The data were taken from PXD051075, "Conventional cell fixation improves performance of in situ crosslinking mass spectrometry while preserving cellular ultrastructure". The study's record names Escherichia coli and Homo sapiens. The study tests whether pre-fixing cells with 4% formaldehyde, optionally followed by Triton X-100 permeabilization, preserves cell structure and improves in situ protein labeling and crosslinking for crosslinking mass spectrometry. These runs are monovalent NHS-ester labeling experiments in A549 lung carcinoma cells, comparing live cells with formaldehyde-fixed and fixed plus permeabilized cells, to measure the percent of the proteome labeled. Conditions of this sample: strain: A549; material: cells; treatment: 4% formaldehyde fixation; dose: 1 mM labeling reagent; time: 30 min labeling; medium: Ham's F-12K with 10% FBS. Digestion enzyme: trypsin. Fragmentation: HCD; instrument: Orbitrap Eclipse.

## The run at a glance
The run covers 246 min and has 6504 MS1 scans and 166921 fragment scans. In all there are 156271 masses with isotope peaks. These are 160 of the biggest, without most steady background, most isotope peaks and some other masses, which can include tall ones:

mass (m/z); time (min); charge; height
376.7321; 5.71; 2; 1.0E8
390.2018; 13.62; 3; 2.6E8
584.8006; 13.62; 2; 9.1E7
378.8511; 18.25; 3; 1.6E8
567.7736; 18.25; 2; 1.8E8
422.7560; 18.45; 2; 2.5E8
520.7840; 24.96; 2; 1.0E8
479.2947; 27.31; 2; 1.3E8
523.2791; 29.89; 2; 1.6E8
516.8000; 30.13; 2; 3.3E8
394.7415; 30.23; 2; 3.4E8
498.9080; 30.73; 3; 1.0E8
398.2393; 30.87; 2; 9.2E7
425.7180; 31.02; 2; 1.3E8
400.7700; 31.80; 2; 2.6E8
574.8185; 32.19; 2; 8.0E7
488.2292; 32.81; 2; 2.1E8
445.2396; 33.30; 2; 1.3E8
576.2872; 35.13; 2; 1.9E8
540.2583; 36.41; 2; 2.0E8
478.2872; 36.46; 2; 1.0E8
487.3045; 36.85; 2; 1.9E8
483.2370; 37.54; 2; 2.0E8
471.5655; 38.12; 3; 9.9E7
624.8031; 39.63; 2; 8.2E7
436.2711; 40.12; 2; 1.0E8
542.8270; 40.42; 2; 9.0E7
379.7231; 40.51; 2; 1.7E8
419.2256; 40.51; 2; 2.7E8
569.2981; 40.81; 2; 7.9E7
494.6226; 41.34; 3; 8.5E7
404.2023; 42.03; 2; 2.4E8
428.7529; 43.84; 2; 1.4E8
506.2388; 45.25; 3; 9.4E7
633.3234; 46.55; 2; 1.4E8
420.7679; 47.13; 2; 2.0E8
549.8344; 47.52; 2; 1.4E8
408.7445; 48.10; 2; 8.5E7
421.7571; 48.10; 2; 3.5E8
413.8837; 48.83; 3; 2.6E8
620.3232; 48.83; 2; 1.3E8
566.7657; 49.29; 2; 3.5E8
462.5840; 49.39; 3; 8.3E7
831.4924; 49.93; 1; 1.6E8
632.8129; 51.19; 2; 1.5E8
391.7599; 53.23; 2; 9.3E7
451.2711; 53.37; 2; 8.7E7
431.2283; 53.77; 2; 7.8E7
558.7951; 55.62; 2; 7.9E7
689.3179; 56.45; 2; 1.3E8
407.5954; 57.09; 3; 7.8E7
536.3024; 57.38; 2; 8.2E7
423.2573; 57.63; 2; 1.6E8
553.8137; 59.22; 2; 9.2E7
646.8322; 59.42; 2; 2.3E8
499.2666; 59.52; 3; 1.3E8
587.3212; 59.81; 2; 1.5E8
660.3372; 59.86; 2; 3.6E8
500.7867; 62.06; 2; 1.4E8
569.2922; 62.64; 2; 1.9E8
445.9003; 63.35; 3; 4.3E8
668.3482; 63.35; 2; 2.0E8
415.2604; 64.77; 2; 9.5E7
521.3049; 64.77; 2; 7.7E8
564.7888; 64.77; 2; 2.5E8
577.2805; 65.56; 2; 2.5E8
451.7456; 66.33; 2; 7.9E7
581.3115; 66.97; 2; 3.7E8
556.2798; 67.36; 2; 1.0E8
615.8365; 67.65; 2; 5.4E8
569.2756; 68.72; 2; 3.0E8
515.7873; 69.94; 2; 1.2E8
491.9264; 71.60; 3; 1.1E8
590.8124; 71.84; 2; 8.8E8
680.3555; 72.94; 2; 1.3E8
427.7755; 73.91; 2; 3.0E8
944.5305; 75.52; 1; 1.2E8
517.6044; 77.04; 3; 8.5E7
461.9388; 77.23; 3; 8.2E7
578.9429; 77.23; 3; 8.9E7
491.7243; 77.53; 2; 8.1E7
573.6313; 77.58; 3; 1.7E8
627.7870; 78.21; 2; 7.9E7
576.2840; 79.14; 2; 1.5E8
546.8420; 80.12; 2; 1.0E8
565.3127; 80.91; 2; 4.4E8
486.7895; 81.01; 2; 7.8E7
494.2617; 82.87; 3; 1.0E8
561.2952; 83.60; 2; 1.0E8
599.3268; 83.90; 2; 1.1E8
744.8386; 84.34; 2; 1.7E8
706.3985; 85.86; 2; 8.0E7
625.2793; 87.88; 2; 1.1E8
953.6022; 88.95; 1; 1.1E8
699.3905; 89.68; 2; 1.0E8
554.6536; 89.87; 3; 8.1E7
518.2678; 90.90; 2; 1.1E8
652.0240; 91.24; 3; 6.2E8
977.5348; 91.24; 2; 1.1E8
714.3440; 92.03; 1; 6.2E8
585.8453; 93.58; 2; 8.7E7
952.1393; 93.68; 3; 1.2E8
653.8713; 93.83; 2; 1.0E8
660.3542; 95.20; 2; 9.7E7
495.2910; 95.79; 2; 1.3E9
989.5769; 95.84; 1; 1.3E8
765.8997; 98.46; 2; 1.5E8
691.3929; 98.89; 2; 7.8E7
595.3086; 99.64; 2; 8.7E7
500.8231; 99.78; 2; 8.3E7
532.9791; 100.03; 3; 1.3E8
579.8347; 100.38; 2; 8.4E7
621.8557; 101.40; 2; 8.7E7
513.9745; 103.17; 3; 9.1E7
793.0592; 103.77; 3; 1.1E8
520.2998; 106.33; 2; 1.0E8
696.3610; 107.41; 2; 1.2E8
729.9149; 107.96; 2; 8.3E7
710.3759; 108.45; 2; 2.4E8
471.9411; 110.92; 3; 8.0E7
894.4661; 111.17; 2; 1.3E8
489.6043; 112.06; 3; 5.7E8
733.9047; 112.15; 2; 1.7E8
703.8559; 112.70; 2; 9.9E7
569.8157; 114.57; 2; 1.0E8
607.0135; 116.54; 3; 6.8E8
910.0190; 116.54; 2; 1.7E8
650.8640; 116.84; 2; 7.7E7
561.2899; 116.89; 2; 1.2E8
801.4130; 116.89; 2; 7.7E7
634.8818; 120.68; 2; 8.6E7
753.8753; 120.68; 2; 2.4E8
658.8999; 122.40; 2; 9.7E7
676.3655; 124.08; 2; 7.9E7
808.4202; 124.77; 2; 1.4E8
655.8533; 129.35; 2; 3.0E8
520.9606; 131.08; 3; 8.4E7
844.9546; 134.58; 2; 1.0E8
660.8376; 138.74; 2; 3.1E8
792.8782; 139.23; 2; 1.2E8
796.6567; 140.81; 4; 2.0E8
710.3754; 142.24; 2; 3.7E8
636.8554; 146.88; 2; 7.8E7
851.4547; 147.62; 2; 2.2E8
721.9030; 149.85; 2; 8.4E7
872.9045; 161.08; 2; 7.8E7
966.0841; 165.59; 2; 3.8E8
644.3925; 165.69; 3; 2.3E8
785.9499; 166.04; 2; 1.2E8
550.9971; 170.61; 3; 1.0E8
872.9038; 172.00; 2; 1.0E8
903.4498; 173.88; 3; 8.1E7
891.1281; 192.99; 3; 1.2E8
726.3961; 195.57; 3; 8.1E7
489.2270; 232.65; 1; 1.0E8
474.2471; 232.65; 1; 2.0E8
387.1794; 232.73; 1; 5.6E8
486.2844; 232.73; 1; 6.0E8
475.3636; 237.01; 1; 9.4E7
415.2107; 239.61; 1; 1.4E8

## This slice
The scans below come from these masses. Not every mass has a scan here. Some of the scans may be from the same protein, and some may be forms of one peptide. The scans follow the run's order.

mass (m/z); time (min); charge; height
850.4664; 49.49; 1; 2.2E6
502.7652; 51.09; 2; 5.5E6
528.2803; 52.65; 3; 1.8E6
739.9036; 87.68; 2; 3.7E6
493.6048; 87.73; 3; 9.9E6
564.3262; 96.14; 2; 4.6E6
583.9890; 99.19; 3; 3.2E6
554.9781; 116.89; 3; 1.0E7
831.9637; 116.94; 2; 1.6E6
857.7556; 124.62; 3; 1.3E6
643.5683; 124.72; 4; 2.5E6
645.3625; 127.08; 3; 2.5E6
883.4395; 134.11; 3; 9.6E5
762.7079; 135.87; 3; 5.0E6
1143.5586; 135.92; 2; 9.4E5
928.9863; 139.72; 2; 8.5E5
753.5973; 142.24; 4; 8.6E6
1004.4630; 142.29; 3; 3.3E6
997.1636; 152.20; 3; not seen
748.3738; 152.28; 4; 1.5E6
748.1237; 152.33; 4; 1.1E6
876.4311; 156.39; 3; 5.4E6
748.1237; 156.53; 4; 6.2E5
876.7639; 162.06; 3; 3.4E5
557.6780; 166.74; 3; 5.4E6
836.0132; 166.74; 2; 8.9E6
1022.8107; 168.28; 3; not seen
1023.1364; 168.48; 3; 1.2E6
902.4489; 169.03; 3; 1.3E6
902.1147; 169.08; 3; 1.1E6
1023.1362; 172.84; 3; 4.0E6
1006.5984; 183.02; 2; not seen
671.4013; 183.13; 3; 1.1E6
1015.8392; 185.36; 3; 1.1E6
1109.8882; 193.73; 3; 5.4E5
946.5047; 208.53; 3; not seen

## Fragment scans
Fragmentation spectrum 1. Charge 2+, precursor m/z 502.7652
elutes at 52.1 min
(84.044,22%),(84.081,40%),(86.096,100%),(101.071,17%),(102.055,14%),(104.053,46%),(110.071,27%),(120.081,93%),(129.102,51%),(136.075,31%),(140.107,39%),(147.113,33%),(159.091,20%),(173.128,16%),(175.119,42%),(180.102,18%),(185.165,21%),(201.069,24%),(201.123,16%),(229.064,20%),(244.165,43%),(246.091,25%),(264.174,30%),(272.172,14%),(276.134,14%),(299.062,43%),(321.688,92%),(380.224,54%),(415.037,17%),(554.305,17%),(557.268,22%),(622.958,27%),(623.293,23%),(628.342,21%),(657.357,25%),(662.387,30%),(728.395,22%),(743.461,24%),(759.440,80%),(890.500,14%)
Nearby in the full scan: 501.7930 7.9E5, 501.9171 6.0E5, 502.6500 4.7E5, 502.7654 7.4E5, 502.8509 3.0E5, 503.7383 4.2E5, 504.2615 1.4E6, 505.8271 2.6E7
Candidate: MNPPK(prop)FSK 40% / something unlisted 60%
Protein: Myosin-9 (MYH9, P35579) (or a close relative), if the peptide is right
Fragment assignments:
  84.081 imm K-17
  104.053 imm M
  120.081 imm F
  129.102 y1-18
  147.113 y1
  229.064 b2-17
  246.091 b2
  380.224 y6^2
  662.387 y5
  759.440 y6

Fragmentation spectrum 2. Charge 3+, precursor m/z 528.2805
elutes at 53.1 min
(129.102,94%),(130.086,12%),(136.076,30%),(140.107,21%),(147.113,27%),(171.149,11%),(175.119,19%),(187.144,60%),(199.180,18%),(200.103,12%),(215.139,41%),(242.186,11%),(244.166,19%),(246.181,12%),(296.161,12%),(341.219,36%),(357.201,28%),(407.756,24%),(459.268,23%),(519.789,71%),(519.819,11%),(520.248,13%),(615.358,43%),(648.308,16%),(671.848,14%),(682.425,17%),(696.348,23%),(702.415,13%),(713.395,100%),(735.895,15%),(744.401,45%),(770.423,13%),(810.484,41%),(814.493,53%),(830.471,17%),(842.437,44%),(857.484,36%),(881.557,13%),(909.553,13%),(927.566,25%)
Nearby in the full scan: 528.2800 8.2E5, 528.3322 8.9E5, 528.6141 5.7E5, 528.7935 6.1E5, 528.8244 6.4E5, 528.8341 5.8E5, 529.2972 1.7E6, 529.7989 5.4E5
Candidate: VNKDDIQK(prop)MNPPK 35% / something unlisted 65%
Protein: Myosin-9 (MYH9, P35579) (or a close relative), if the peptide is right
Fragment assignments:
  129.102 y1-18
  130.086 y1-17
  147.113 y1
  244.166 y2
  341.219 y3
  770.423 y6

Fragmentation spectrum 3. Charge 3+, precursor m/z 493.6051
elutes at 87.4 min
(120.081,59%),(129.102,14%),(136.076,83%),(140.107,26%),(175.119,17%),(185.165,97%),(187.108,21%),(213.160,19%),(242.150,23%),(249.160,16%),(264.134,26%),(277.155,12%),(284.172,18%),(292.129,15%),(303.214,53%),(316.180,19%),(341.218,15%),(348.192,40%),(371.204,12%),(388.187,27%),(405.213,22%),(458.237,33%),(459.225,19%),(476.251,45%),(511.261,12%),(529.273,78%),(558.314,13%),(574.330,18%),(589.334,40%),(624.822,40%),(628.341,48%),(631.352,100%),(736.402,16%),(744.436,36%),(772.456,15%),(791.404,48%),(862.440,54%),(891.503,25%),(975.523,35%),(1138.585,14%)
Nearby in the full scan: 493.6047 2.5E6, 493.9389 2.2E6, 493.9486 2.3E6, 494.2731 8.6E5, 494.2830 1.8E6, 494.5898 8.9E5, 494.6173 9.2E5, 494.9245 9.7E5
Candidate: VIQYLAYVASSHK 99%
Protein: Myosin-9 (MYH9, P35579)
Fragment assignments:
  129.102 y1-18
  136.076 imm Y
  185.165 a2
  213.160 b2
  242.150 int IQ
  249.160 int YL-28
  264.134 int QY-28
  277.155 int YL
  284.172 y2
  292.129 int QY
  341.218 b3
  348.192 int YLA
  371.204 y3
  405.213 int IQY
  458.237 y4
  476.251 int QYLA
  511.261 y5-18
  529.273 y5
  624.822 y11-18^2
  628.341 y6
  791.404 y7
  862.440 y8
  975.523 y9
  1138.585 y10

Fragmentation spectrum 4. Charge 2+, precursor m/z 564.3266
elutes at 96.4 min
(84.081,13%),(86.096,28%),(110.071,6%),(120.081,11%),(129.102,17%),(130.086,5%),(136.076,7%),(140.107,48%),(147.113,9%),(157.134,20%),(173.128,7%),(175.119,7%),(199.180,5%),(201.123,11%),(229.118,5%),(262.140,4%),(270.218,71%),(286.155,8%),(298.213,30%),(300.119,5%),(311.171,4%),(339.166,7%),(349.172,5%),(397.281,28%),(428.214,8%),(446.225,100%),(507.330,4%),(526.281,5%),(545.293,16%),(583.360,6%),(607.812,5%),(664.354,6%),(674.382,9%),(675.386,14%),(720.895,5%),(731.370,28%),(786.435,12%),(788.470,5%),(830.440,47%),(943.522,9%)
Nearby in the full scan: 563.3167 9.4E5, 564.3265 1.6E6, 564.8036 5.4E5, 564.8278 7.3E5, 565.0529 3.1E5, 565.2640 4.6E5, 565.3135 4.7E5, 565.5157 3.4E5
Candidate: K(prop)LVWVPSDK 90%
Protein: Myosin-9 (MYH9, P35579)
Fragment assignments:
  84.081 imm K-17
  86.096 imm L/I
  129.102 y1-18
  130.086 y1-17
  147.113 y1
  157.134 a1
  262.140 y2
  270.218 a2
  286.155 int VW
  298.213 b2
  300.119 int PSD
  349.172 y3
  397.281 b3
  428.214 y4-18
  446.225 y4
  545.293 y5
  583.360 b4
  731.370 y6
  830.440 y7
  943.522 y8

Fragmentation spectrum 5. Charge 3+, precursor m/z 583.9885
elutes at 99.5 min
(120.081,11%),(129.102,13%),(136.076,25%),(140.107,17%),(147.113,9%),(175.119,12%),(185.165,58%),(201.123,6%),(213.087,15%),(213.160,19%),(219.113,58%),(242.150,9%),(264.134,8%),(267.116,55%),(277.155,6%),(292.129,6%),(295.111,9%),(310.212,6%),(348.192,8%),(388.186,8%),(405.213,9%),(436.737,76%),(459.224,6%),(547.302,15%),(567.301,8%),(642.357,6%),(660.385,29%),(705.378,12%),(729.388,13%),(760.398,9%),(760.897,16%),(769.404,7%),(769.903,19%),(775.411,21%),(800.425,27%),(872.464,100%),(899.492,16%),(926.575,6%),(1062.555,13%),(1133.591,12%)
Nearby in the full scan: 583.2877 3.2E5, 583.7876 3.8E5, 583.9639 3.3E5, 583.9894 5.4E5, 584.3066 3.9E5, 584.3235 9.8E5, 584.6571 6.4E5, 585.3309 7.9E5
Compared with scan 3, this peptide measures about 271.15 Da heavier. Shared peaks include that scan's b2. Shifted by that mass: that scan's y3 to 642.357 (y5 here), y4 to 729.388 (y6 here), y5 to 800.425 (y7 here), y6 to 899.492 (y8 here), y7 to 1062.555 (y9 here).
Candidate: VIQYLAYVASSHK(prop)SK 90%
Protein: Myosin-9 (MYH9, P35579)
Fragment assignments:
  129.102 y1-18
  136.076 imm Y
  147.113 y1
  185.165 a2
  201.123 y3-17^2
  213.160 b2
  348.192 int YLA
  405.213 int IQY
  567.301 y10^2
  642.357 y5
  705.378 y12^2
  729.388 y6
  760.398 y13-18^2
  760.897 y13-17^2
  769.404 y13^2
  800.425 y7
  899.492 y8
  1062.555 y9
  1133.591 y10

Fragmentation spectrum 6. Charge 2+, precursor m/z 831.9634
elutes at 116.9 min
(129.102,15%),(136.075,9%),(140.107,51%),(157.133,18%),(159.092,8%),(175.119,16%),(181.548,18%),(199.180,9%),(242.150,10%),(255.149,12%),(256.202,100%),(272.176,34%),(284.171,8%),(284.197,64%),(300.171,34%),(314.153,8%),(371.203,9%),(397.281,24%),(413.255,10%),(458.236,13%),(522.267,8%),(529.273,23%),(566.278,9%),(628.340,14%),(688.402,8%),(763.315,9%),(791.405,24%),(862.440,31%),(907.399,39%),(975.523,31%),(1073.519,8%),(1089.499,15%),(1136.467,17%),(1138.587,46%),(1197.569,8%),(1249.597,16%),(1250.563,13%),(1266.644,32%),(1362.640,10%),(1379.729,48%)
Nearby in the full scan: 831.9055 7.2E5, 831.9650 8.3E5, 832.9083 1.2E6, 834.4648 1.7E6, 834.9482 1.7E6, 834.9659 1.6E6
Against scan 3, this peptide measures about 184.12 Da heavier. Shared peaks include scan 3's y3, y4, y5, y6, y7, y8, y9 and y10. Shifted by that mass: scan 3's b2 to 397.281 (b3 here).
Candidate: K(prop)VIQYLAYVASSHK 85% / something unlisted 15%
Protein: Myosin-9 (MYH9, P35579)
Fragment assignments:
  129.102 y1-18
  136.075 imm Y
  157.133 a1
  242.150 int IQ
  256.202 a2
  284.171 y2
  284.197 b2
  371.203 y3
  397.281 b3
  458.236 y4
  529.273 y5
  628.340 y6
  688.402 b5
  791.405 y7
  862.440 y8
  975.523 y9
  1138.587 y10
  1266.644 y11
  1379.729 y12

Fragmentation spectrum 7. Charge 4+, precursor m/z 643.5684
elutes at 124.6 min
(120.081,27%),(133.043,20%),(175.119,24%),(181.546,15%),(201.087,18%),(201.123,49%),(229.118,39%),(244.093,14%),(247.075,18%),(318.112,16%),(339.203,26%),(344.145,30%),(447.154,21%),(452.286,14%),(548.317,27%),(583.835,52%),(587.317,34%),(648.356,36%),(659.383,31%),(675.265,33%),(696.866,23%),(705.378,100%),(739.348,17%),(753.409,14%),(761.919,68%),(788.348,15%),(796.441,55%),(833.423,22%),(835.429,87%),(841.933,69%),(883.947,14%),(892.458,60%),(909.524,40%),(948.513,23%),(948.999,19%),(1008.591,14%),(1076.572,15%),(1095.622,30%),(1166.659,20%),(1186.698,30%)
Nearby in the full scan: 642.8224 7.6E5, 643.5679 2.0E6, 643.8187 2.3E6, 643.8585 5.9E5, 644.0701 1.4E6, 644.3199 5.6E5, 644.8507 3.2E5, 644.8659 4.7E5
Candidate: VEDMAELTC(cam)LNEASVLHNLKER 99%
Protein: Myosin-9 (MYH9, P35579)
Fragment assignments:
  133.043 imm C(cam)
  175.119 y1
  201.087 int AE
  201.123 a2
  229.118 b2
  244.093 int NE
  247.075 int DM
  318.112 int DMA
  344.145 b3
  447.154 int EDMA
  548.317 y9^2
  583.835 y10^2
  648.356 y11^2
  659.383 y5
  675.265 b6
  696.866 y12-17^2
  705.378 y12^2
  753.409 y13-17^2
  761.919 y13^2
  788.348 b7
  796.441 y6
  833.423 y14-17^2
  841.933 y14^2
  883.947 y15-17^2
  892.458 y15^2
  909.524 y7
  948.999 y16^2
  1008.591 y8
  1095.622 y9
  1166.659 y10

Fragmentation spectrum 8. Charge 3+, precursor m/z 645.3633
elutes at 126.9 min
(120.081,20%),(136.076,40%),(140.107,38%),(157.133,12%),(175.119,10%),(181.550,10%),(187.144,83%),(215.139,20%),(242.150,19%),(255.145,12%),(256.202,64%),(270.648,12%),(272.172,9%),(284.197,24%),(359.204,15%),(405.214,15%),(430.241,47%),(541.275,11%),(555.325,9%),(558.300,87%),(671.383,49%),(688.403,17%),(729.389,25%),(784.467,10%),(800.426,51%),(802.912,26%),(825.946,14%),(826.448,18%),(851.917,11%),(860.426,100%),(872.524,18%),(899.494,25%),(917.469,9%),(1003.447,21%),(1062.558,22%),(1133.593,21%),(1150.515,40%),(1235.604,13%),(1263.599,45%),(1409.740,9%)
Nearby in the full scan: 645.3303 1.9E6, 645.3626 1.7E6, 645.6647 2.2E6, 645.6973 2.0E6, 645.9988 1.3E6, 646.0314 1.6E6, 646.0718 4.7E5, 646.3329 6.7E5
Compared with scan 5, the neutral mass is about 184.12 Da heavier. Recurring here: scan 5's y6, y7, y8, y9 and y10.
Candidate: K(prop)VIQYLAYVASSHK(prop)SK 80% / (prop)-KVIQYLAYVASSHK(prop)SK 10%
Protein: Myosin-9 (MYH9, P35579)
Fragment assignments (first sequence):
  136.076 imm Y
  157.133 a1
  242.150 int IQ
  256.202 a2
  284.197 b2
  405.214 int IQY
  555.325 y4
  558.300 y10-18^2
  688.403 b5
  729.389 y6
  784.467 b6-17
  800.426 y7
  825.946 y14^2
  826.448 y14^2+i
  872.524 b7
  899.494 y8
  1062.558 y9
  1133.593 y10
  1409.740 y12

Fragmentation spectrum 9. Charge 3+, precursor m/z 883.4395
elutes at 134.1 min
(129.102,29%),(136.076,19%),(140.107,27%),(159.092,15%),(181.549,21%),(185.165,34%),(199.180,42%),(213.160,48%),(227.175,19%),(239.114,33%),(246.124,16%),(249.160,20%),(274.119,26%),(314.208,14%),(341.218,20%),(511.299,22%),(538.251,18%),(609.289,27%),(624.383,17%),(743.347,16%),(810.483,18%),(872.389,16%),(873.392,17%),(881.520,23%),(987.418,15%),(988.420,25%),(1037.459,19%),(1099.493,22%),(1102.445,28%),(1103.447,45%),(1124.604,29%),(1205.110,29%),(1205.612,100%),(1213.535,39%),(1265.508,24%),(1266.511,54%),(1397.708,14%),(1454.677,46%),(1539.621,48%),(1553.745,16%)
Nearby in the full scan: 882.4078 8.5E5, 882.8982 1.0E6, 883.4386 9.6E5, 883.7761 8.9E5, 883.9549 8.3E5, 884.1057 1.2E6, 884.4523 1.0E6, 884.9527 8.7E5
Candidate: FSKVEDMAELTC(cam)LNEASVLHNLK 90%
Protein: Myosin-9 (MYH9, P35579) (or a close relative)
Fragment assignments:
  129.102 y1-18
  511.299 y4
  624.383 y5
  810.483 y7
  881.520 y8
  1037.459 b9
  1124.604 y10
  1397.708 y12

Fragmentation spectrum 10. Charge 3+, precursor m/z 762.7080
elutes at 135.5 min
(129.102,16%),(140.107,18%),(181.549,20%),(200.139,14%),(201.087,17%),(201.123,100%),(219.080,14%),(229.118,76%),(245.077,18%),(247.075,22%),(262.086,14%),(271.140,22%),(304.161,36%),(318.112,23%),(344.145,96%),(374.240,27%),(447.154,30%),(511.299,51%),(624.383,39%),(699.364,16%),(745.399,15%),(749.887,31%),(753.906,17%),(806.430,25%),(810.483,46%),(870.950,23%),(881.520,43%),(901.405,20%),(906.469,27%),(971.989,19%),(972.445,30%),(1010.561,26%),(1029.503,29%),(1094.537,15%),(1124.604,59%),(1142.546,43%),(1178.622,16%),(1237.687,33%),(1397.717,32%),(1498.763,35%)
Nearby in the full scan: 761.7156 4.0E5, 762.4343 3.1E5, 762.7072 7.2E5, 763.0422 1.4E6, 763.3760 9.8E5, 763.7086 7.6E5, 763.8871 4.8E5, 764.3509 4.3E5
Compared with scan 7, the neutral mass is about 285.14 Da lighter. The peaks in common include that scan's b2 and b3. Moved by the same mass: that scan's y5 to 374.240 (y3 here), y6 to 511.299 (y4 here), y7 to 624.383 (y5 here), y9 to 810.483 (y7 here), y10 to 881.520 (y8 here).
Candidate: VEDMAELTC(cam)LNEASVLHNLK 99%
Protein: Myosin-9 (MYH9, P35579) (or a close relative)
Fragment assignments:
  129.102 y1-18
  201.087 int AE
  201.123 a2
  219.080 int DM-28
  229.118 b2
  245.077 int ED
  247.075 int DM
  262.086 int TC(cam)
  318.112 int DMA
  344.145 b3
  374.240 y3
  447.154 int EDMA
  511.299 y4
  624.383 y5
  699.364 y12^2
  749.887 y13^2
  806.430 y14^2
  810.483 y7
  870.950 y15^2
  881.520 y8
  906.469 y16^2
  971.989 y17^2
  1010.561 y9
  1029.503 y18^2
  1124.604 y10
  1237.687 y11
  1397.717 y12
  1498.763 y13

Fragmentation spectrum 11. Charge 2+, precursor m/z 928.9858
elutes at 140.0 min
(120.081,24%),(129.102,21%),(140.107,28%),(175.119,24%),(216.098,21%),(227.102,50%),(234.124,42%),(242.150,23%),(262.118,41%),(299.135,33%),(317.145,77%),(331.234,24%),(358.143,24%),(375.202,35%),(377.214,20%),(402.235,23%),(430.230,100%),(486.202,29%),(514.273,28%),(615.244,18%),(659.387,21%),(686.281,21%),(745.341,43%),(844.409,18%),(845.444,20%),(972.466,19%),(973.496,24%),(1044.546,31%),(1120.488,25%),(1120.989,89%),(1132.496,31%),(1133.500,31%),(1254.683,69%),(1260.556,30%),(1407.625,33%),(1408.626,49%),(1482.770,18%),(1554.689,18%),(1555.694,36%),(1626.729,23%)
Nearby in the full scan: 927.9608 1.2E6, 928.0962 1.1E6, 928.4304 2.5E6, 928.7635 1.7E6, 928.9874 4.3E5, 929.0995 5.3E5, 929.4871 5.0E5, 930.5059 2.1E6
Candidate: NFINNPLAQADWAAK(prop)K 85% / NFINNPLAQADWAAKK(prop) 5%
Protein: Myosin-9 (MYH9, P35579)
Fragment assignments (first sequence):
  120.081 imm F
  129.102 y1-18
  234.124 a2
  262.118 b2
  331.234 y2
  375.202 b3
  659.387 y5
  845.444 y7
  1044.546 y9
  1254.683 y11
  1482.770 y13

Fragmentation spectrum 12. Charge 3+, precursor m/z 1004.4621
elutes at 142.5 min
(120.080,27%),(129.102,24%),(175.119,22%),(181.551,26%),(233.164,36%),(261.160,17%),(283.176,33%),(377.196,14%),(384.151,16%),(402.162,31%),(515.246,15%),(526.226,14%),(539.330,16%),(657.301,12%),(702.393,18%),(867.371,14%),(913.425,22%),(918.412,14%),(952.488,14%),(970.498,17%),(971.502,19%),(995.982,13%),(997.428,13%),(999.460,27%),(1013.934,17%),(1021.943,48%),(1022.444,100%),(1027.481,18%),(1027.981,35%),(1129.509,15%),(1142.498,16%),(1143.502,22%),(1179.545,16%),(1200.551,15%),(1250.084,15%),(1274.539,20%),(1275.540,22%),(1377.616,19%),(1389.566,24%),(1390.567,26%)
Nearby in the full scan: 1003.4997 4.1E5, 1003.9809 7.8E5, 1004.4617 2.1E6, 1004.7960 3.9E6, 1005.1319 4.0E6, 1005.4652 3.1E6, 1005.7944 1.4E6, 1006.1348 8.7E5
Candidate: FLSN(deam)GHVTIPGQQDKDMFQETMEAMR 90%
Protein: Myosin-9 (MYH9, P35579)
Fragment assignments:
  120.080 imm F
  175.119 y1
  233.164 a2
  261.160 b2
  377.196 y3
  526.226 int PGQQD
  657.301 b6
  867.371 y7
  952.488 b9-18
  970.498 b9
  971.502 b9+i
  1142.498 y9
  1143.502 y9+i
  1179.545 b21-17^2

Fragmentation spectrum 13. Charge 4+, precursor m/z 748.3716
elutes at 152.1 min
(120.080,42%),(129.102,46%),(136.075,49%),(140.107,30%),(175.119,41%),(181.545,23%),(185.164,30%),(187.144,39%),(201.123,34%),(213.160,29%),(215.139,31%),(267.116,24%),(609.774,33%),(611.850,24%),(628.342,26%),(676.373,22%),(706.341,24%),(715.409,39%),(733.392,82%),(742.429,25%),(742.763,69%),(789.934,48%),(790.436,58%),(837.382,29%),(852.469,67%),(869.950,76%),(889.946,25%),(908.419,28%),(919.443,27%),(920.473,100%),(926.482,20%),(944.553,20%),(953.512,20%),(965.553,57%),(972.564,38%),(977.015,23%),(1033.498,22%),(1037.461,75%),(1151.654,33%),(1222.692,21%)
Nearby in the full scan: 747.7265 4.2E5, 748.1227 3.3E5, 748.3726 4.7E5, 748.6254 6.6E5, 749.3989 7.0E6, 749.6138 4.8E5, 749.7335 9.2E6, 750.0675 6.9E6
Candidate: FSKVEDMAELTC(cam)LNEASVLHNLK(prop)ER via the M+1 peak 90%
Protein: Myosin-9 (MYH9, P35579)
Fragment assignments:
  120.080 imm F
  175.119 y1
  185.164 int VL-28
  187.144 int LT-28
  213.160 int VL
  215.139 int LT
  611.850 y10^2
  676.373 y11^2
  706.341 b6
  715.409 y5
  733.392 y12^2
  789.934 y13^2
  790.436 y13^2+i
  837.382 b7
  852.469 y6
  869.950 y14^2
  908.419 b8
  920.473 y15^2
  965.553 y7
  977.015 y16^2
  1037.461 b9
  1151.654 y9
  1222.692 y10

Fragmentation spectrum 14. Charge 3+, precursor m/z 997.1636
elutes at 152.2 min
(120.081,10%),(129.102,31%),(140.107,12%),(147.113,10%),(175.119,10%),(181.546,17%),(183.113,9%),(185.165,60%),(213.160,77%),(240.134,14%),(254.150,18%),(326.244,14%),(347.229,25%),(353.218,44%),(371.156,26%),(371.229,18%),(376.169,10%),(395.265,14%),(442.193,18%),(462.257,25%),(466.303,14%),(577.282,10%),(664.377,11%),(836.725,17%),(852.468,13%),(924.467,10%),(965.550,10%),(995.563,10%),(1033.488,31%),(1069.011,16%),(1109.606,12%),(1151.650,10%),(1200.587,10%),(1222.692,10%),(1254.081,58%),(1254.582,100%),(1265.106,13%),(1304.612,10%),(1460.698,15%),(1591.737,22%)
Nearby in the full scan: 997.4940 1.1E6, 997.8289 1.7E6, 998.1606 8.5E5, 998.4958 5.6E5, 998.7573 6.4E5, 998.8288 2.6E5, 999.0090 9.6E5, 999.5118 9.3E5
Candidate: FSKVEDMAELTC(cam)LNEASVLHNLK(prop)ER 30% / something unlisted 70%
Protein: Myosin-9 (MYH9, P35579), if the peptide is right
Fragment assignments:
  120.081 imm F
  175.119 y1
  852.468 y6
  965.550 y7
  1151.650 y9
  1222.692 y10

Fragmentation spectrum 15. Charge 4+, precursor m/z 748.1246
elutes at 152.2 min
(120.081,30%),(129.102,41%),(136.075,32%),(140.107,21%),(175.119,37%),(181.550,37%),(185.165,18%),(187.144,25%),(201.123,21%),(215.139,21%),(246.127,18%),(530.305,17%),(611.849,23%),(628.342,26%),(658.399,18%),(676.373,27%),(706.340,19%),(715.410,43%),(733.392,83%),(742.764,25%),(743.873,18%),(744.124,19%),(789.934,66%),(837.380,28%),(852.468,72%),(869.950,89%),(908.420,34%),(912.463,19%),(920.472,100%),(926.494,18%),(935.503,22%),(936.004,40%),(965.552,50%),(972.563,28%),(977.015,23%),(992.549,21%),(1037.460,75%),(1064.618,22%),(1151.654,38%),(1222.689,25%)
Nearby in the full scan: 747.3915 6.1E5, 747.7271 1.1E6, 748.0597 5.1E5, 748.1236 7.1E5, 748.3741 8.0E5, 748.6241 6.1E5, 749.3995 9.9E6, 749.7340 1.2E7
Compared with scan 9, this peptide measures about 341.17 Da heavier. Shared peaks include that scan's b9. Shifted by that mass: scan 9's y4 to 852.468 (y6 here), y5 to 965.552 (y7 here), y7 to 1151.654 (y9 here), y8 to 1222.689 (y10 here).
Candidate: FSKVEDMAELTC(cam)LNEASVLHNLK(prop)ER 90%
Protein: Myosin-9 (MYH9, P35579)
Fragment assignments:
  120.081 imm F
  175.119 y1
  187.144 int LT-28
  215.139 int LT
  611.849 y10^2
  676.373 y11^2
  706.340 b6
  715.410 y5
  733.392 y12^2
  743.873 prec-17^4
  744.124 prec-17^4+i
  789.934 y13^2
  837.380 b7
  852.468 y6
  869.950 y14^2
  908.420 b8
  920.472 y15^2
  965.552 y7
  977.015 y16^2
  1037.460 b9
  1064.618 y8
  1151.654 y9
  1222.689 y10

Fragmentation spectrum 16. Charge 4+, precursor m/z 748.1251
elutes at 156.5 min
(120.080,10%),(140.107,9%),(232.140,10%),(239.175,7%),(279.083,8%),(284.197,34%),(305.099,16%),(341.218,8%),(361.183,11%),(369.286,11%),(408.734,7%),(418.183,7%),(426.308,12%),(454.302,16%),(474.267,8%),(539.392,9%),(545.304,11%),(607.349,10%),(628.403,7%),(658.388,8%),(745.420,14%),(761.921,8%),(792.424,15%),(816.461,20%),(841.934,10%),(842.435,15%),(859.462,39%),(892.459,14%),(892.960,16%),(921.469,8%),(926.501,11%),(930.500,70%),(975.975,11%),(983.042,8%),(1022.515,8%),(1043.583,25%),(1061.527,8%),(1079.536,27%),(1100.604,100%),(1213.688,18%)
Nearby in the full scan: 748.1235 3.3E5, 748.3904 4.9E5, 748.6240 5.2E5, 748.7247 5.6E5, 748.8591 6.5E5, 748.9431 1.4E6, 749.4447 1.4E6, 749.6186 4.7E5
Candidate: FSK(prop)VEDMAELTC(cam)LNEASVLHNLKER 35% / something unlisted 65%
Protein: Myosin-9 (MYH9, P35579), if the peptide is right
Fragment assignments:
  120.080 imm F
  761.921 y13^2
  841.934 y14^2
  842.435 y14^2+i
  892.459 y15^2
  892.960 y15^2+i

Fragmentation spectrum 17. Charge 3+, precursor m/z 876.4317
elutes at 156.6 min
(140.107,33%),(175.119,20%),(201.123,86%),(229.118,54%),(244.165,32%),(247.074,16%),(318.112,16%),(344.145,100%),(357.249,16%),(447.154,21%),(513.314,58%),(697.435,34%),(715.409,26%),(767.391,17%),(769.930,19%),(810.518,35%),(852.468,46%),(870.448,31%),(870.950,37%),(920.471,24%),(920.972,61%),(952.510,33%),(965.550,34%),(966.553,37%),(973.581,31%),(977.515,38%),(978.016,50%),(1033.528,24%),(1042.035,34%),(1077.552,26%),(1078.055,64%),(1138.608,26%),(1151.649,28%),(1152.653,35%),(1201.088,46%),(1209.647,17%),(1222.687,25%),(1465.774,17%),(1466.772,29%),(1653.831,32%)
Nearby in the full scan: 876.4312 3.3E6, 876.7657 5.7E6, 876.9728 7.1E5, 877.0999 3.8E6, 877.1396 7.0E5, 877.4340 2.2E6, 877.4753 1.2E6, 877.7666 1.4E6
Candidate: VEDMAELTC(cam)LNEASVLHNLK(prop)ER 35% / something unlisted 65%
Protein: Myosin-9 (MYH9, P35579), if the peptide is right
Fragment assignments:
  175.119 y1
  201.123 a2
  229.118 b2
  318.112 int DMA
  344.145 b3
  447.154 int EDMA
  715.409 y5
  852.468 y6
  920.471 y15^2
  965.550 y7
  966.553 y7+i
  1151.649 y9
  1152.653 y9+i
  1222.687 y10
  1465.774 y12
  1466.772 y12+i

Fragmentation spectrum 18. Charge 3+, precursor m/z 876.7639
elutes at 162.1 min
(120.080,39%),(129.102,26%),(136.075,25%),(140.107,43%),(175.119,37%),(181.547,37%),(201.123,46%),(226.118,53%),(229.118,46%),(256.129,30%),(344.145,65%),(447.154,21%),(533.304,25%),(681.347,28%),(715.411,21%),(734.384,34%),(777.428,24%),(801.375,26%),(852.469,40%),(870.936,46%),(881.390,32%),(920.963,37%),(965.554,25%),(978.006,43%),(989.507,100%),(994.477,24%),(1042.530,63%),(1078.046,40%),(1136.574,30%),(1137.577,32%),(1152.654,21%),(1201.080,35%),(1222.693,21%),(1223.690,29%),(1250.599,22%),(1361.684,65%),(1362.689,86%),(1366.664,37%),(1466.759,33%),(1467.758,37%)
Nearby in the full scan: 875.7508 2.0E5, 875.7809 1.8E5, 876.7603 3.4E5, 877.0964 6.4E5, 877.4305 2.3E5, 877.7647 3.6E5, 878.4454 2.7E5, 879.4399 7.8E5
Candidate: VEDMAELTC(cam)LNEASVLHNLK(cam)ER 25% / VEDMAELTC(cam)LNEASVLH(cam)NLKER 10% / something unlisted 65%
Protein: Myosin-9 (MYH9, P35579), if the peptide is right
Fragment assignments (first sequence):
  175.119 y1
  201.123 a2
  229.118 b2
  344.145 b3
  447.154 int EDMA
  533.304 y8^2
  920.963 y15^2
  1152.654 y9
  1223.690 y10
  1466.759 y12
  1467.758 y12+i

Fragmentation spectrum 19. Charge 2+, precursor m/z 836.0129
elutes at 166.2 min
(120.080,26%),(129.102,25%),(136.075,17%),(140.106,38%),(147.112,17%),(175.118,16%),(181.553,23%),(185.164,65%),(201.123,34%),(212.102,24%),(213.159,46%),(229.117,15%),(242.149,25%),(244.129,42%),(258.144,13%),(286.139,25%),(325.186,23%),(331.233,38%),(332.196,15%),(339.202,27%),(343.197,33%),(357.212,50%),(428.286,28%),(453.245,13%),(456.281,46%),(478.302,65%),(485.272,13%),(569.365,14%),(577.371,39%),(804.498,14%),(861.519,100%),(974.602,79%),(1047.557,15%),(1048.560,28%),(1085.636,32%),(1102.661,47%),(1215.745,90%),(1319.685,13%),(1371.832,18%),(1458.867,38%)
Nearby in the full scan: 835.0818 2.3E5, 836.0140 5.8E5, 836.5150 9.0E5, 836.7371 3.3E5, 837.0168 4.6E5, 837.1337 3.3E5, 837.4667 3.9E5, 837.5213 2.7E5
Candidate: VISGVLQLGNIVFK(prop)K 90%
Protein: Myosin-9 (MYH9, P35579)
Fragment assignments:
  120.080 imm F
  129.102 y1-18
  147.112 y1
  185.164 a2
  201.123 int IS
  213.159 b2
  242.149 int LQ
  244.129 int SGV
  258.144 int ISG
  331.233 y2
  332.196 int FK(prop)
  339.202 b4-18
  357.212 b4
  428.286 a5
  456.281 b5
  478.302 y3
  569.365 b6
  577.371 y4
  804.498 y6
  861.519 y7
  974.602 y8
  1085.636 y9-17
  1102.661 y9
  1215.745 y10
  1371.832 y12
  1458.867 y13

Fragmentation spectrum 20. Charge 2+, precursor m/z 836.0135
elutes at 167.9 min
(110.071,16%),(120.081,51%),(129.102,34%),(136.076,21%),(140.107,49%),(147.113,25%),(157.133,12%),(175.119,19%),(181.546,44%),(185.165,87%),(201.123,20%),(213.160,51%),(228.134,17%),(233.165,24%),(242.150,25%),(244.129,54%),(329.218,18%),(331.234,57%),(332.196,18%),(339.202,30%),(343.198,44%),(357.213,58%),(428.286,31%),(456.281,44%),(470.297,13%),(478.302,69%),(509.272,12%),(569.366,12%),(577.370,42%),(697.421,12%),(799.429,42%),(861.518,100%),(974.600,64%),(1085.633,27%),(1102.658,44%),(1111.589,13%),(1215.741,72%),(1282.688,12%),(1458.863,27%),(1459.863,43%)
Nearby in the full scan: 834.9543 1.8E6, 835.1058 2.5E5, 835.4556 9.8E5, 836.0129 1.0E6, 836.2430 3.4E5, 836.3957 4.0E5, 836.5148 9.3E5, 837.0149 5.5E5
Same precursor as scan 19, but 2 min later. Shared peaks include scan 19's y2, y3, y4, y7, y8, y9, y10 and y13.
Candidate: VISGVLQLGNIVFK(prop)K 90%
Protein: Myosin-9 (MYH9, P35579)
Fragment assignments:
  120.081 imm F
  129.102 y1-18
  147.113 y1
  185.165 a2
  201.123 int IS
  213.160 b2
  228.134 int NI
  242.150 int LQ
  244.129 int SGV
  329.218 a4
  331.234 y2
  332.196 int FK(prop)
  339.202 b4-18
  357.213 b4
  428.286 a5
  456.281 b5
  478.302 y3
  569.366 b6
  577.370 y4
  697.421 b7
  861.518 y7
  974.600 y8
  1085.633 y9-17
  1102.658 y9
  1215.741 y10
  1458.863 y13
  1459.863 y13+i

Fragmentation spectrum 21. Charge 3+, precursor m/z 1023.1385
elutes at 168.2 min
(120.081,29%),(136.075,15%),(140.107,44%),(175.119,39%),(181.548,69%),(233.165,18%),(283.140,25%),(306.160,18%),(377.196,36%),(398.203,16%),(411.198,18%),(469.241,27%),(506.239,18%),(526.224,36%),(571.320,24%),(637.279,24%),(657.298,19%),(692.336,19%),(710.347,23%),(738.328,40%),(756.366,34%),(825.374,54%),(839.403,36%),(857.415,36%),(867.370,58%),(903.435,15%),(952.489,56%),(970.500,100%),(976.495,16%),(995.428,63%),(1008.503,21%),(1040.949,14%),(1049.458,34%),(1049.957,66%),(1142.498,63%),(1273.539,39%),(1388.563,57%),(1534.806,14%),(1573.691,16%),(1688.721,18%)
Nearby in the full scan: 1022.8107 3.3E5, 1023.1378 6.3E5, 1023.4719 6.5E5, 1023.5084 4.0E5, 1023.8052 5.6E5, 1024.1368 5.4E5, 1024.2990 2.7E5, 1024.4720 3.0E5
Compared with scan 12, this peptide measures about 56.03 Da heavier. Recurring here: that scan's y1, y3, y7 and y9.
Candidate: FLSNGHVTIPGQQDK(cam)DMFQETMEAMR 85% / something unlisted 15%
Protein: Myosin-9 (MYH9, P35579)
Fragment assignments:
  120.081 imm F
  175.119 y1
  233.165 a2
  283.140 int PGQ
  306.160 y2
  377.196 y3
  411.198 int PGQQ
  506.239 y4
  526.224 int PGQQD
  637.279 y5
  738.328 y6
  839.403 b8-17
  867.370 y7
  952.489 b9-17
  995.428 y8
  1040.949 y17-18^2
  1049.957 y17^2
  1142.498 y9
  1273.539 y10
  1388.563 y11
  1573.691 y12
  1688.721 y13

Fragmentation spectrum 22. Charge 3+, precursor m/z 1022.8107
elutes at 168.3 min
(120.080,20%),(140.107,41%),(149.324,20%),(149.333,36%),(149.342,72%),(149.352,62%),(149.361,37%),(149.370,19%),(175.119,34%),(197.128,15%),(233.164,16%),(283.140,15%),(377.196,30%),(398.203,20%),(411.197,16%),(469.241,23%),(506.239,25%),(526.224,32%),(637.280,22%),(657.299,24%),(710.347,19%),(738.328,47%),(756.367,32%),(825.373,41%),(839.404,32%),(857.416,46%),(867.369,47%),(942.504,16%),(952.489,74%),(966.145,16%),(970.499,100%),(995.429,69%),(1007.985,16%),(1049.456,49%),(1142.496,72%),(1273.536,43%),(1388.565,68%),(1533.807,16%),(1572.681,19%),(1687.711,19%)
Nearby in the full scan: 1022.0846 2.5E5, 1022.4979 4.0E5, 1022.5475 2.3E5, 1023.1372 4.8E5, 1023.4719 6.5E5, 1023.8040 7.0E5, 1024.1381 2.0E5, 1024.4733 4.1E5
Against scan 21, this peptide measures about 0.98 Da lighter. The peaks in common include that scan's y4, y5, y6, y7, y8, y9, y10 and y11. Moved by the same mass, divided by the ion's charge: that scan's y12 to 1572.681, y13 to 1687.711, y17^2 to 1049.456.
Candidate: FLSNGHVTIPGQQDK(prop)DMFQETMEAMR 90%
Protein: Myosin-9 (MYH9, P35579)
Fragment assignments:
  120.080 imm F
  175.119 y1
  233.164 a2
  283.140 int PGQ
  377.196 y3
  411.197 int PGQQ
  506.239 y4
  526.224 int PGQQD
  637.280 y5
  710.347 int PGQQDK(prop)
  738.328 y6
  839.404 b8-17
  867.369 y7
  952.489 b9-17
  995.429 y8
  1049.456 y17^2
  1142.496 y9
  1273.536 y10
  1388.565 y11
  1572.681 y12
  1687.711 y13

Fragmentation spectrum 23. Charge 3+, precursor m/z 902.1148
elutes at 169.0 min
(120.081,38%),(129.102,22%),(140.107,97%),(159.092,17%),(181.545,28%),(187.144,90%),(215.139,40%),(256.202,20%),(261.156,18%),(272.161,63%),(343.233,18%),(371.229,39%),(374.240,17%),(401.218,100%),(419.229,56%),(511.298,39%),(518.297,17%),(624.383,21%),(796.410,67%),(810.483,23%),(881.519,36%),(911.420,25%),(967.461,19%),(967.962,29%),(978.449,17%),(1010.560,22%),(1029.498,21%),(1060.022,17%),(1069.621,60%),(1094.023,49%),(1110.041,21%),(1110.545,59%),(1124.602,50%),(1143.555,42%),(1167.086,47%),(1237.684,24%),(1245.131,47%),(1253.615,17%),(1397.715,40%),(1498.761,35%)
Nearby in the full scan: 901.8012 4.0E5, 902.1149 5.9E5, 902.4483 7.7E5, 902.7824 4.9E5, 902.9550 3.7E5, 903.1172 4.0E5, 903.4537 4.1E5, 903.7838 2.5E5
Compared with scan 9, this peptide measures about 56.03 Da heavier. Shared peaks include that scan's y4, y5, y7, y8, y10 and y12.
Candidate: FSK(prop)VEDMAELTC(cam)LNEASVLHNLK 90%
Protein: Myosin-9 (MYH9, P35579) (or a close relative)
Fragment assignments:
  120.081 imm F
  129.102 y1-18
  187.144 int LT-28
  215.139 int LT
  272.161 int SK(prop)
  371.229 int SK(prop)V
  374.240 y3
  401.218 b3-18
  419.229 b3
  511.298 y4
  518.297 b4
  624.383 y5
  810.483 y7
  881.519 y8
  1010.560 y9
  1029.498 y18^2
  1094.023 y19^2
  1124.602 y10
  1143.555 y20^2
  1237.684 y11
  1397.715 y12
  1498.761 y13

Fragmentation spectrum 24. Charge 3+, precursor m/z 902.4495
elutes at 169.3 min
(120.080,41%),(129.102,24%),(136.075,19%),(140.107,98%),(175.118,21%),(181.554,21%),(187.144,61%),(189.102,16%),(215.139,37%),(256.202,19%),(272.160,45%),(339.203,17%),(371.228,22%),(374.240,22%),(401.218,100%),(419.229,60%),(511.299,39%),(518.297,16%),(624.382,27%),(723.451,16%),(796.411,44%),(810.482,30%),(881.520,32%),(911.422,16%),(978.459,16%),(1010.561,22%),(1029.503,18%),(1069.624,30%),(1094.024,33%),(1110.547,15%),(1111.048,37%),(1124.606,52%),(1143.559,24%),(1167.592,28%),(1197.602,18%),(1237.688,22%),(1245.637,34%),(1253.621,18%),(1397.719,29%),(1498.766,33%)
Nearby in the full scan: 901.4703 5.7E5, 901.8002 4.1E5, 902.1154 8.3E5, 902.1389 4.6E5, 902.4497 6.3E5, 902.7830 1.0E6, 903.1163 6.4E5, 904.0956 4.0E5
Candidate: FSK(prop)VEDMAELTC(cam)LNEASVLHNLK via the M+1 peak 90%
Protein: Myosin-9 (MYH9, P35579) (or a close relative)
Fragment assignments:
  120.080 imm F
  129.102 y1-18
  187.144 int LT-28
  215.139 int LT
  272.160 int SK(prop)
  371.228 int SK(prop)V
  374.240 y3
  401.218 b3-18
  419.229 b3
  511.299 y4
  518.297 b4
  624.382 y5
  723.451 y6
  810.482 y7
  881.520 y8
  1010.561 y9
  1029.503 y18^2
  1094.024 y19^2
  1124.606 y10
  1143.559 y20^2
  1237.688 y11
  1397.719 y12
  1498.766 y13

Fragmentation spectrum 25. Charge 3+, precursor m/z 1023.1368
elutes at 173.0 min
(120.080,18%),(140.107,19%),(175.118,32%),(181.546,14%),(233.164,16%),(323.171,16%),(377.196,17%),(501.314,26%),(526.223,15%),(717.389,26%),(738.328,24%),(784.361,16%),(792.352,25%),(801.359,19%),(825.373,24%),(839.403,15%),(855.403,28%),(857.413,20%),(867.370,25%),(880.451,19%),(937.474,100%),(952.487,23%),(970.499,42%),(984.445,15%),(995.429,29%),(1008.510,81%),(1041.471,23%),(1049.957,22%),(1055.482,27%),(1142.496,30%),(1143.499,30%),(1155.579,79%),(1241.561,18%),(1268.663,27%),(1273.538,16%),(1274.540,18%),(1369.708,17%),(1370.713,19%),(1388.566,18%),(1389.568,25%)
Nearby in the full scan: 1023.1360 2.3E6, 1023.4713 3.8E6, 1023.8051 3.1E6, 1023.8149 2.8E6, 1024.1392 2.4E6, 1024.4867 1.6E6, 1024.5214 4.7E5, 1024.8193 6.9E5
Candidate: FLSNGHVTIPGQQDK(cam)DMFQETMEAMR 30% / FLSNGHVTIPGQQD(cam)KDMFQETMEAMR 5% / something unlisted 65%
Protein: Myosin-9 (MYH9, P35579), if the peptide is right
Fragment assignments (first sequence):
  120.080 imm F
  175.118 y1
  233.164 a2
  377.196 y3
  526.223 int PGQQD
  738.328 y6
  839.403 b8-17
  867.370 y7
  952.487 b9-17
  995.429 y8
  1049.957 y17^2
  1142.496 y9
  1143.499 y9+i
  1273.538 y10
  1274.540 y10+i
  1388.566 y11
  1389.568 y11+i

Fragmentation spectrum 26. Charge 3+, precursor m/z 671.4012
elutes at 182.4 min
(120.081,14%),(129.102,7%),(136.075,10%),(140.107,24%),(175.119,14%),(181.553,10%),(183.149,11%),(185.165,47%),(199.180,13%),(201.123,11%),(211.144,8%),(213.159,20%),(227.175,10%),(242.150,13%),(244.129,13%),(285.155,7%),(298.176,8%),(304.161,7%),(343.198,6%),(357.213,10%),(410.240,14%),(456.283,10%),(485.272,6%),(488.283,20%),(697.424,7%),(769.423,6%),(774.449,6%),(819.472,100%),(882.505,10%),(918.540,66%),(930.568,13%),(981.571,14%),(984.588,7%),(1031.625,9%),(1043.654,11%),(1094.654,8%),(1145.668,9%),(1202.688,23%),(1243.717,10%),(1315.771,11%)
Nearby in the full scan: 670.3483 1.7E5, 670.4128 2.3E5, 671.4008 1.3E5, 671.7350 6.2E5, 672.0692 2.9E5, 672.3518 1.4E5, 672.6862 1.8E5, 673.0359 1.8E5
Compared with scan 20, the neutral mass is about 341.17 Da heavier. Shared peaks include that scan's b2, b4, b5 and b7. Shifted by that mass: scan 20's y1 to 488.283 (y3 here), y3 to 819.472 (y5 here), y4 to 918.540 (y6 here), y7 to 1202.688 (y9 here), y8 to 1315.771 (y10 here).
Candidate: VISGVLQLGNIVFK(prop)K(prop)ER 90%
Protein: Myosin-9 (MYH9, P35579)
Fragment assignments:
  120.081 imm F
  175.119 y1
  185.165 a2
  201.123 int IS
  213.159 b2
  242.150 int LQ
  244.129 int SGV
  285.155 int LGN
  304.161 y2
  357.213 b4
  410.240 y5^2
  456.283 b5
  488.283 y3
  697.424 b7
  819.472 y5
  918.540 y6
  981.571 b10
  1031.625 y7
  1094.654 b11
  1145.668 y8
  1202.688 y9
  1315.771 y10

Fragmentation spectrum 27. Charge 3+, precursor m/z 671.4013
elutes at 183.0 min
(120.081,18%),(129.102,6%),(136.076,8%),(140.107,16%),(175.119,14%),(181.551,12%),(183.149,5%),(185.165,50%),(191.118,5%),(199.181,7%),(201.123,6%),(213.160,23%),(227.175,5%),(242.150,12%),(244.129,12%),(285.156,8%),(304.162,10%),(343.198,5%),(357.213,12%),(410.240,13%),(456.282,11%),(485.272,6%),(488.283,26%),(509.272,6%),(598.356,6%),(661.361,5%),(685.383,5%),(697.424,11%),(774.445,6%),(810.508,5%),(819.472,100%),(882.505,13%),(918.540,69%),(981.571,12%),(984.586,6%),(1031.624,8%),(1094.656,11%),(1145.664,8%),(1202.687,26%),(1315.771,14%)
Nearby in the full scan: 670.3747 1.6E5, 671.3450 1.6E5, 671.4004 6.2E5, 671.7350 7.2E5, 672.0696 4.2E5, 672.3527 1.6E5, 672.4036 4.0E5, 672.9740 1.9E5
Same precursor as scan 26. The peaks in common include scan 26's y3, y5, y5^2, y6, y7, y8, y9 and y10.
Candidate: VISGVLQLGNIVFK(prop)K(prop)ER 90%
Protein: Myosin-9 (MYH9, P35579)
Fragment assignments:
  120.081 imm F
  175.119 y1
  185.165 a2
  201.123 int IS
  213.160 b2
  242.150 int LQ
  244.129 int SGV
  285.156 int LGN
  304.162 y2
  357.213 b4
  410.240 y5^2
  456.282 b5
  488.283 y3
  697.424 b7
  810.508 b8
  819.472 y5
  918.540 y6
  981.571 b10
  1031.624 y7
  1094.656 b11
  1145.664 y8
  1202.687 y9
  1315.771 y10

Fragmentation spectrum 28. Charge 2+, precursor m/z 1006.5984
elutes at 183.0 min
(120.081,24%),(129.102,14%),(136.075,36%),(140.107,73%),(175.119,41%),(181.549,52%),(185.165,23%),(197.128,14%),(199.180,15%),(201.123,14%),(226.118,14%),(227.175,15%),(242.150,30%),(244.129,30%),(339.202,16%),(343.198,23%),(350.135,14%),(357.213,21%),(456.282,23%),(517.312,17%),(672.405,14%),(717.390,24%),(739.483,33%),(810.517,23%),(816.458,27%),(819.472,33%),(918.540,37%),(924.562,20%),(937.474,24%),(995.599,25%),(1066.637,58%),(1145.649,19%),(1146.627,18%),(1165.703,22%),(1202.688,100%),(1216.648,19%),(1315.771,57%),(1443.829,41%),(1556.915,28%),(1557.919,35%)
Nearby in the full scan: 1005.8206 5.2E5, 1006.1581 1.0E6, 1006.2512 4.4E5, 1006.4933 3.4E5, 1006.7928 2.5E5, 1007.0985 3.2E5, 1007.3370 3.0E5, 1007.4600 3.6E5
The same neutral mass as scan 27, in a different charge state and at about the same time. Shared peaks include that scan's b4, b5, y1, y5, y6, y9 and y10.
Candidate: VISGVLQLGNIVFK(prop)K(prop)ER 90%
Protein: Myosin-9 (MYH9, P35579)
Fragment assignments:
  120.081 imm F
  175.119 y1
  185.165 a2
  201.123 int IS
  226.118 int SGV-18
  242.150 int LQ
  244.129 int SGV
  339.202 b4-18
  357.213 b4
  456.282 b5
  672.405 y4
  819.472 y5
  918.540 y6
  1202.688 y9
  1315.771 y10
  1443.829 y11
  1556.915 y12
  1557.919 y12+i

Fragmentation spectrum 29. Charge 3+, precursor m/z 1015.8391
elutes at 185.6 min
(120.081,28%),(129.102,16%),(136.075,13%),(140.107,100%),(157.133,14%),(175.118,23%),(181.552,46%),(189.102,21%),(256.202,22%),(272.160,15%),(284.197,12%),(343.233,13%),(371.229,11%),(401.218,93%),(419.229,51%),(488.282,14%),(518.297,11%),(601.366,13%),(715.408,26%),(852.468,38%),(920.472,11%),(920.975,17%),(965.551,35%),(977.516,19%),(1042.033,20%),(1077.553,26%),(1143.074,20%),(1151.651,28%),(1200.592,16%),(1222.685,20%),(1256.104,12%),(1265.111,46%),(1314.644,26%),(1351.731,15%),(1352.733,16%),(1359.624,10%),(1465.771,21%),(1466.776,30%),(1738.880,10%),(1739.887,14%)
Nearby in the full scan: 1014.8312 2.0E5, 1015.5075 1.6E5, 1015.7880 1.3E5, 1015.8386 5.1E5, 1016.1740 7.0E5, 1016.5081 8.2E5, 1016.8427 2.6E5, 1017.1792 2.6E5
Compared with scan 15, this peptide measures about 56.03 Da heavier. The peaks in common include that scan's y1, y5, y6, y7, y9, y10 and y15^2.
Candidate: FSK(prop)VEDMAELTC(cam)LNEASVLHNLK(prop)ER 90%
Protein: Myosin-9 (MYH9, P35579)
Fragment assignments:
  120.081 imm F
  175.118 y1
  256.202 int K(prop)V-28
  272.160 int SK(prop)
  284.197 int K(prop)V
  371.229 int SK(prop)V
  401.218 b3-18
  419.229 b3
  488.282 y3
  518.297 b4
  601.366 y4
  715.408 y5
  852.468 y6
  920.472 y15^2
  920.975 y15^2+i
  965.551 y7
  1151.651 y9
  1222.685 y10
  1256.104 y21-17^2
  1351.731 y11
  1352.733 y11+i
  1465.771 y12
  1466.776 y12+i
  1738.880 y14
  1739.887 y14+i

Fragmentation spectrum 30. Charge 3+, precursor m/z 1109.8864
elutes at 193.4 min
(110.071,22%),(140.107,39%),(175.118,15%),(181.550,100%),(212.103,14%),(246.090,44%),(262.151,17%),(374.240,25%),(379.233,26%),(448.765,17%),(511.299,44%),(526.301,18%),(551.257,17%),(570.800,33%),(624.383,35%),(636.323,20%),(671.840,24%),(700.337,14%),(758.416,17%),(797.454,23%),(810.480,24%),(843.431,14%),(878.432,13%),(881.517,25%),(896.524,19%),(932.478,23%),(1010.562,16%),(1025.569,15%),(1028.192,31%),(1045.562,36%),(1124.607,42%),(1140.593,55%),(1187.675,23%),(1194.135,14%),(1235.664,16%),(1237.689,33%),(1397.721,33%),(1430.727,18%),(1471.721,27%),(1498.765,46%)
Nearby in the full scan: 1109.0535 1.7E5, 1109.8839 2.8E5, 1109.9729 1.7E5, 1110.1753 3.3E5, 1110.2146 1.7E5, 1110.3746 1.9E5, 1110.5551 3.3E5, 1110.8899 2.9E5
Candidate: MNPPK(prop)FSK(prop)VEDMAELTC(cam)LNEASVLHNLK 40% / something unlisted 60%
Protein: Myosin-9 (MYH9, P35579) (or a close relative), if the peptide is right
Fragment assignments:
  110.071 imm H
  246.090 b2
  374.240 y3
  379.233 int PPK(prop)
  511.299 y4
  526.301 int PPK(prop)F
  624.383 y5
  797.454 int PPK(prop)FSK(prop)
  810.480 y7
  881.517 y8
  1010.562 y9
  1028.192 y26^3
  1124.607 y10
  1237.689 y11
  1397.721 y12
  1498.765 y13

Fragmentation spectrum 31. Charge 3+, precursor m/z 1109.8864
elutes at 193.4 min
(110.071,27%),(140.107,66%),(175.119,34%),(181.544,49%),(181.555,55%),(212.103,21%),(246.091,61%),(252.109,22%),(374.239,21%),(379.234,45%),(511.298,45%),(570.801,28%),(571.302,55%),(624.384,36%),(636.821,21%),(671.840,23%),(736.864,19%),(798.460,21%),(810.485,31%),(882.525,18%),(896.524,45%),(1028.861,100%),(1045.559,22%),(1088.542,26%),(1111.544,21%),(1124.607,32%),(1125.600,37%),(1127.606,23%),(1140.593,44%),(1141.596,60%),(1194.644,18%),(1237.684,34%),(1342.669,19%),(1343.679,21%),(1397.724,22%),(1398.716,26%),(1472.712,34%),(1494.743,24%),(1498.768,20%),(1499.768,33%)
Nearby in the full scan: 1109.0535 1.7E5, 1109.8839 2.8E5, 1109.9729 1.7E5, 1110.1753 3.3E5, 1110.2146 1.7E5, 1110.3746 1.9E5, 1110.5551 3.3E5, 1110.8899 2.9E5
Candidate: MNPPK(prop)FSK(prop)VEDMAELTC(cam)LNEASVLHNLK 30% / something unlisted 70%
Protein: Myosin-9 (MYH9, P35579) (or a close relative), if the peptide is right
Fragment assignments:
  110.071 imm H
  246.091 b2
  374.239 y3
  379.234 int PPK(prop)
  511.298 y4
  571.302 b9^2
  624.384 y5
  810.485 y7
  1124.607 y10
  1125.600 y10+i
  1141.596 b9
  1237.684 y11
  1343.679 y23-18^2
  1397.724 y12
  1398.716 y12+i
  1498.768 y13
  1499.768 y13+i

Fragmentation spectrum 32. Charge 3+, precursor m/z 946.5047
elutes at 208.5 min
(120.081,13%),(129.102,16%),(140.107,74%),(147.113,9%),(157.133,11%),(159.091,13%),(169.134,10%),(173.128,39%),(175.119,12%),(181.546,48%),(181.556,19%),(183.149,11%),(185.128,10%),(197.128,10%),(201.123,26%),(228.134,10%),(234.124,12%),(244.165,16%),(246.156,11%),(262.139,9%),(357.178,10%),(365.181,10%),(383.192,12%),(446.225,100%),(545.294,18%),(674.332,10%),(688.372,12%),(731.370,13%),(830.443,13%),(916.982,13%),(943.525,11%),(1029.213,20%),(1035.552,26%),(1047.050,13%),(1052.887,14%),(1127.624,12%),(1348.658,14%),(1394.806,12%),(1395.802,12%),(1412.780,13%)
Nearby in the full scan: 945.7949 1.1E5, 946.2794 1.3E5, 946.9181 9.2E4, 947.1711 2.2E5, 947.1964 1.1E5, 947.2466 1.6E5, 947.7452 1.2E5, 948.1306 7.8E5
Candidate: NFINNPLAQADWAAK(prop)K(prop)LVWVPSDK 30% / something unlisted 70%
Protein: Myosin-9 (MYH9, P35579), if the peptide is right
Fragment assignments:
  120.081 imm F
  129.102 y1-18
  147.113 y1
  159.091 imm W
  234.124 a2
  262.139 y2
  446.225 y4
  545.294 y5
  731.370 y6
  830.443 y7
  943.525 y8

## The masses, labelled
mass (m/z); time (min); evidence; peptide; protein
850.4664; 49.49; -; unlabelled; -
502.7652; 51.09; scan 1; MNPPK(prop)FSK (only a guess); MYH9 (or a close relative), if the peptide is right
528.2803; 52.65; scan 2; VNKDDIQK(prop)MNPPK (only a guess); MYH9 (or a close relative), if the peptide is right
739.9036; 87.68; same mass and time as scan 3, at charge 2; VIQYLAYVASSHK; MYH9
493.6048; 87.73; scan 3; VIQYLAYVASSHK; MYH9
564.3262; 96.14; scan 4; K(prop)LVWVPSDK; MYH9
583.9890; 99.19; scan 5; VIQYLAYVASSHK(prop)SK; MYH9
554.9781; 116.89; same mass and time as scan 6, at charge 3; K(prop)VIQYLAYVASSHK; MYH9
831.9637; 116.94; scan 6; K(prop)VIQYLAYVASSHK; MYH9
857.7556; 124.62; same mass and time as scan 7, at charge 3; VEDMAELTC(cam)LNEASVLHNLKER; MYH9
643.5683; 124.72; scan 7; VEDMAELTC(cam)LNEASVLHNLKER; MYH9
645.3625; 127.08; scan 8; K(prop)VIQYLAYVASSHK(prop)SK (site uncertain); MYH9
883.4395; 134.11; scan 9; FSKVEDMAELTC(cam)LNEASVLHNLK; MYH9 (or a close relative)
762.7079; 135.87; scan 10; VEDMAELTC(cam)LNEASVLHNLK; MYH9 (or a close relative)
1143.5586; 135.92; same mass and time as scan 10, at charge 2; VEDMAELTC(cam)LNEASVLHNLK; MYH9 (or a close relative)
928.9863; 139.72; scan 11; NFINNPLAQADWAAK(prop)K (site uncertain); MYH9
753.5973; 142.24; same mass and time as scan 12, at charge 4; FLSN(deam)GHVTIPGQQDKDMFQETMEAMR; MYH9
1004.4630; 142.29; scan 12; FLSN(deam)GHVTIPGQQDKDMFQETMEAMR; MYH9
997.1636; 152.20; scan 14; FSKVEDMAELTC(cam)LNEASVLHNLK(prop)ER (only a guess); MYH9, if the peptide is right
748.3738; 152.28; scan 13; FSKVEDMAELTC(cam)LNEASVLHNLK(prop)ER via the M+1 peak; MYH9
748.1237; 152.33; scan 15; FSKVEDMAELTC(cam)LNEASVLHNLK(prop)ER; MYH9
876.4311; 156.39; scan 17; VEDMAELTC(cam)LNEASVLHNLK(prop)ER (only a guess); MYH9, if the peptide is right
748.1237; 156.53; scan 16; FSK(prop)VEDMAELTC(cam)LNEASVLHNLKER (only a guess); MYH9, if the peptide is right
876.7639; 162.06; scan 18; VEDMAELTC(cam)LNEASVLHNLK(cam)ER (only a guess); MYH9, if the peptide is right
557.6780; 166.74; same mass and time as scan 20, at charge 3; VISGVLQLGNIVFK(prop)K; MYH9
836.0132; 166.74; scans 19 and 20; VISGVLQLGNIVFK(prop)K; MYH9
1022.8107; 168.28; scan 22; FLSNGHVTIPGQQDK(prop)DMFQETMEAMR; MYH9
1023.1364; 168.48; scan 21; FLSNGHVTIPGQQDK(cam)DMFQETMEAMR; MYH9
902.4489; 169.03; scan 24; FSK(prop)VEDMAELTC(cam)LNEASVLHNLK via the M+1 peak; MYH9 (or a close relative)
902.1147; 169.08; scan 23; FSK(prop)VEDMAELTC(cam)LNEASVLHNLK; MYH9 (or a close relative)
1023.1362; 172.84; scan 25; FLSNGHVTIPGQQDK(cam)DMFQETMEAMR (only a guess); MYH9, if the peptide is right
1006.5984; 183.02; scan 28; VISGVLQLGNIVFK(prop)K(prop)ER; MYH9
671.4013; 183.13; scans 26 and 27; VISGVLQLGNIVFK(prop)K(prop)ER; MYH9
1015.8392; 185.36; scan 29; FSK(prop)VEDMAELTC(cam)LNEASVLHNLK(prop)ER; MYH9
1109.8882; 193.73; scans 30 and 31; MNPPK(prop)FSK(prop)VEDMAELTC(cam)LNEASVLHNLK (only a guess); MYH9 (or a close relative), if the peptide is right
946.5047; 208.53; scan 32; NFINNPLAQADWAAK(prop)K(prop)LVWVPSDK (only a guess); MYH9, if the peptide is right

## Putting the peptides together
- Scans 3, 4, 5, 6, 7, 8, 9, 10, 11, 12, 13, 15, 19, 20, 21, 22, 23, 24, 26, 27, 28 and 29: 13 peptides of Myosin-9 (MYH9, P35579). These scans cover residues 15-38, 80-104, 186-201, 302-327 and 342-358 of its 1960 residues. 2 of the peptides could also come from a close relative. Scans 1, 2, 14, 16, 17, 18, 25, 30, 31 and 32 may belong here too.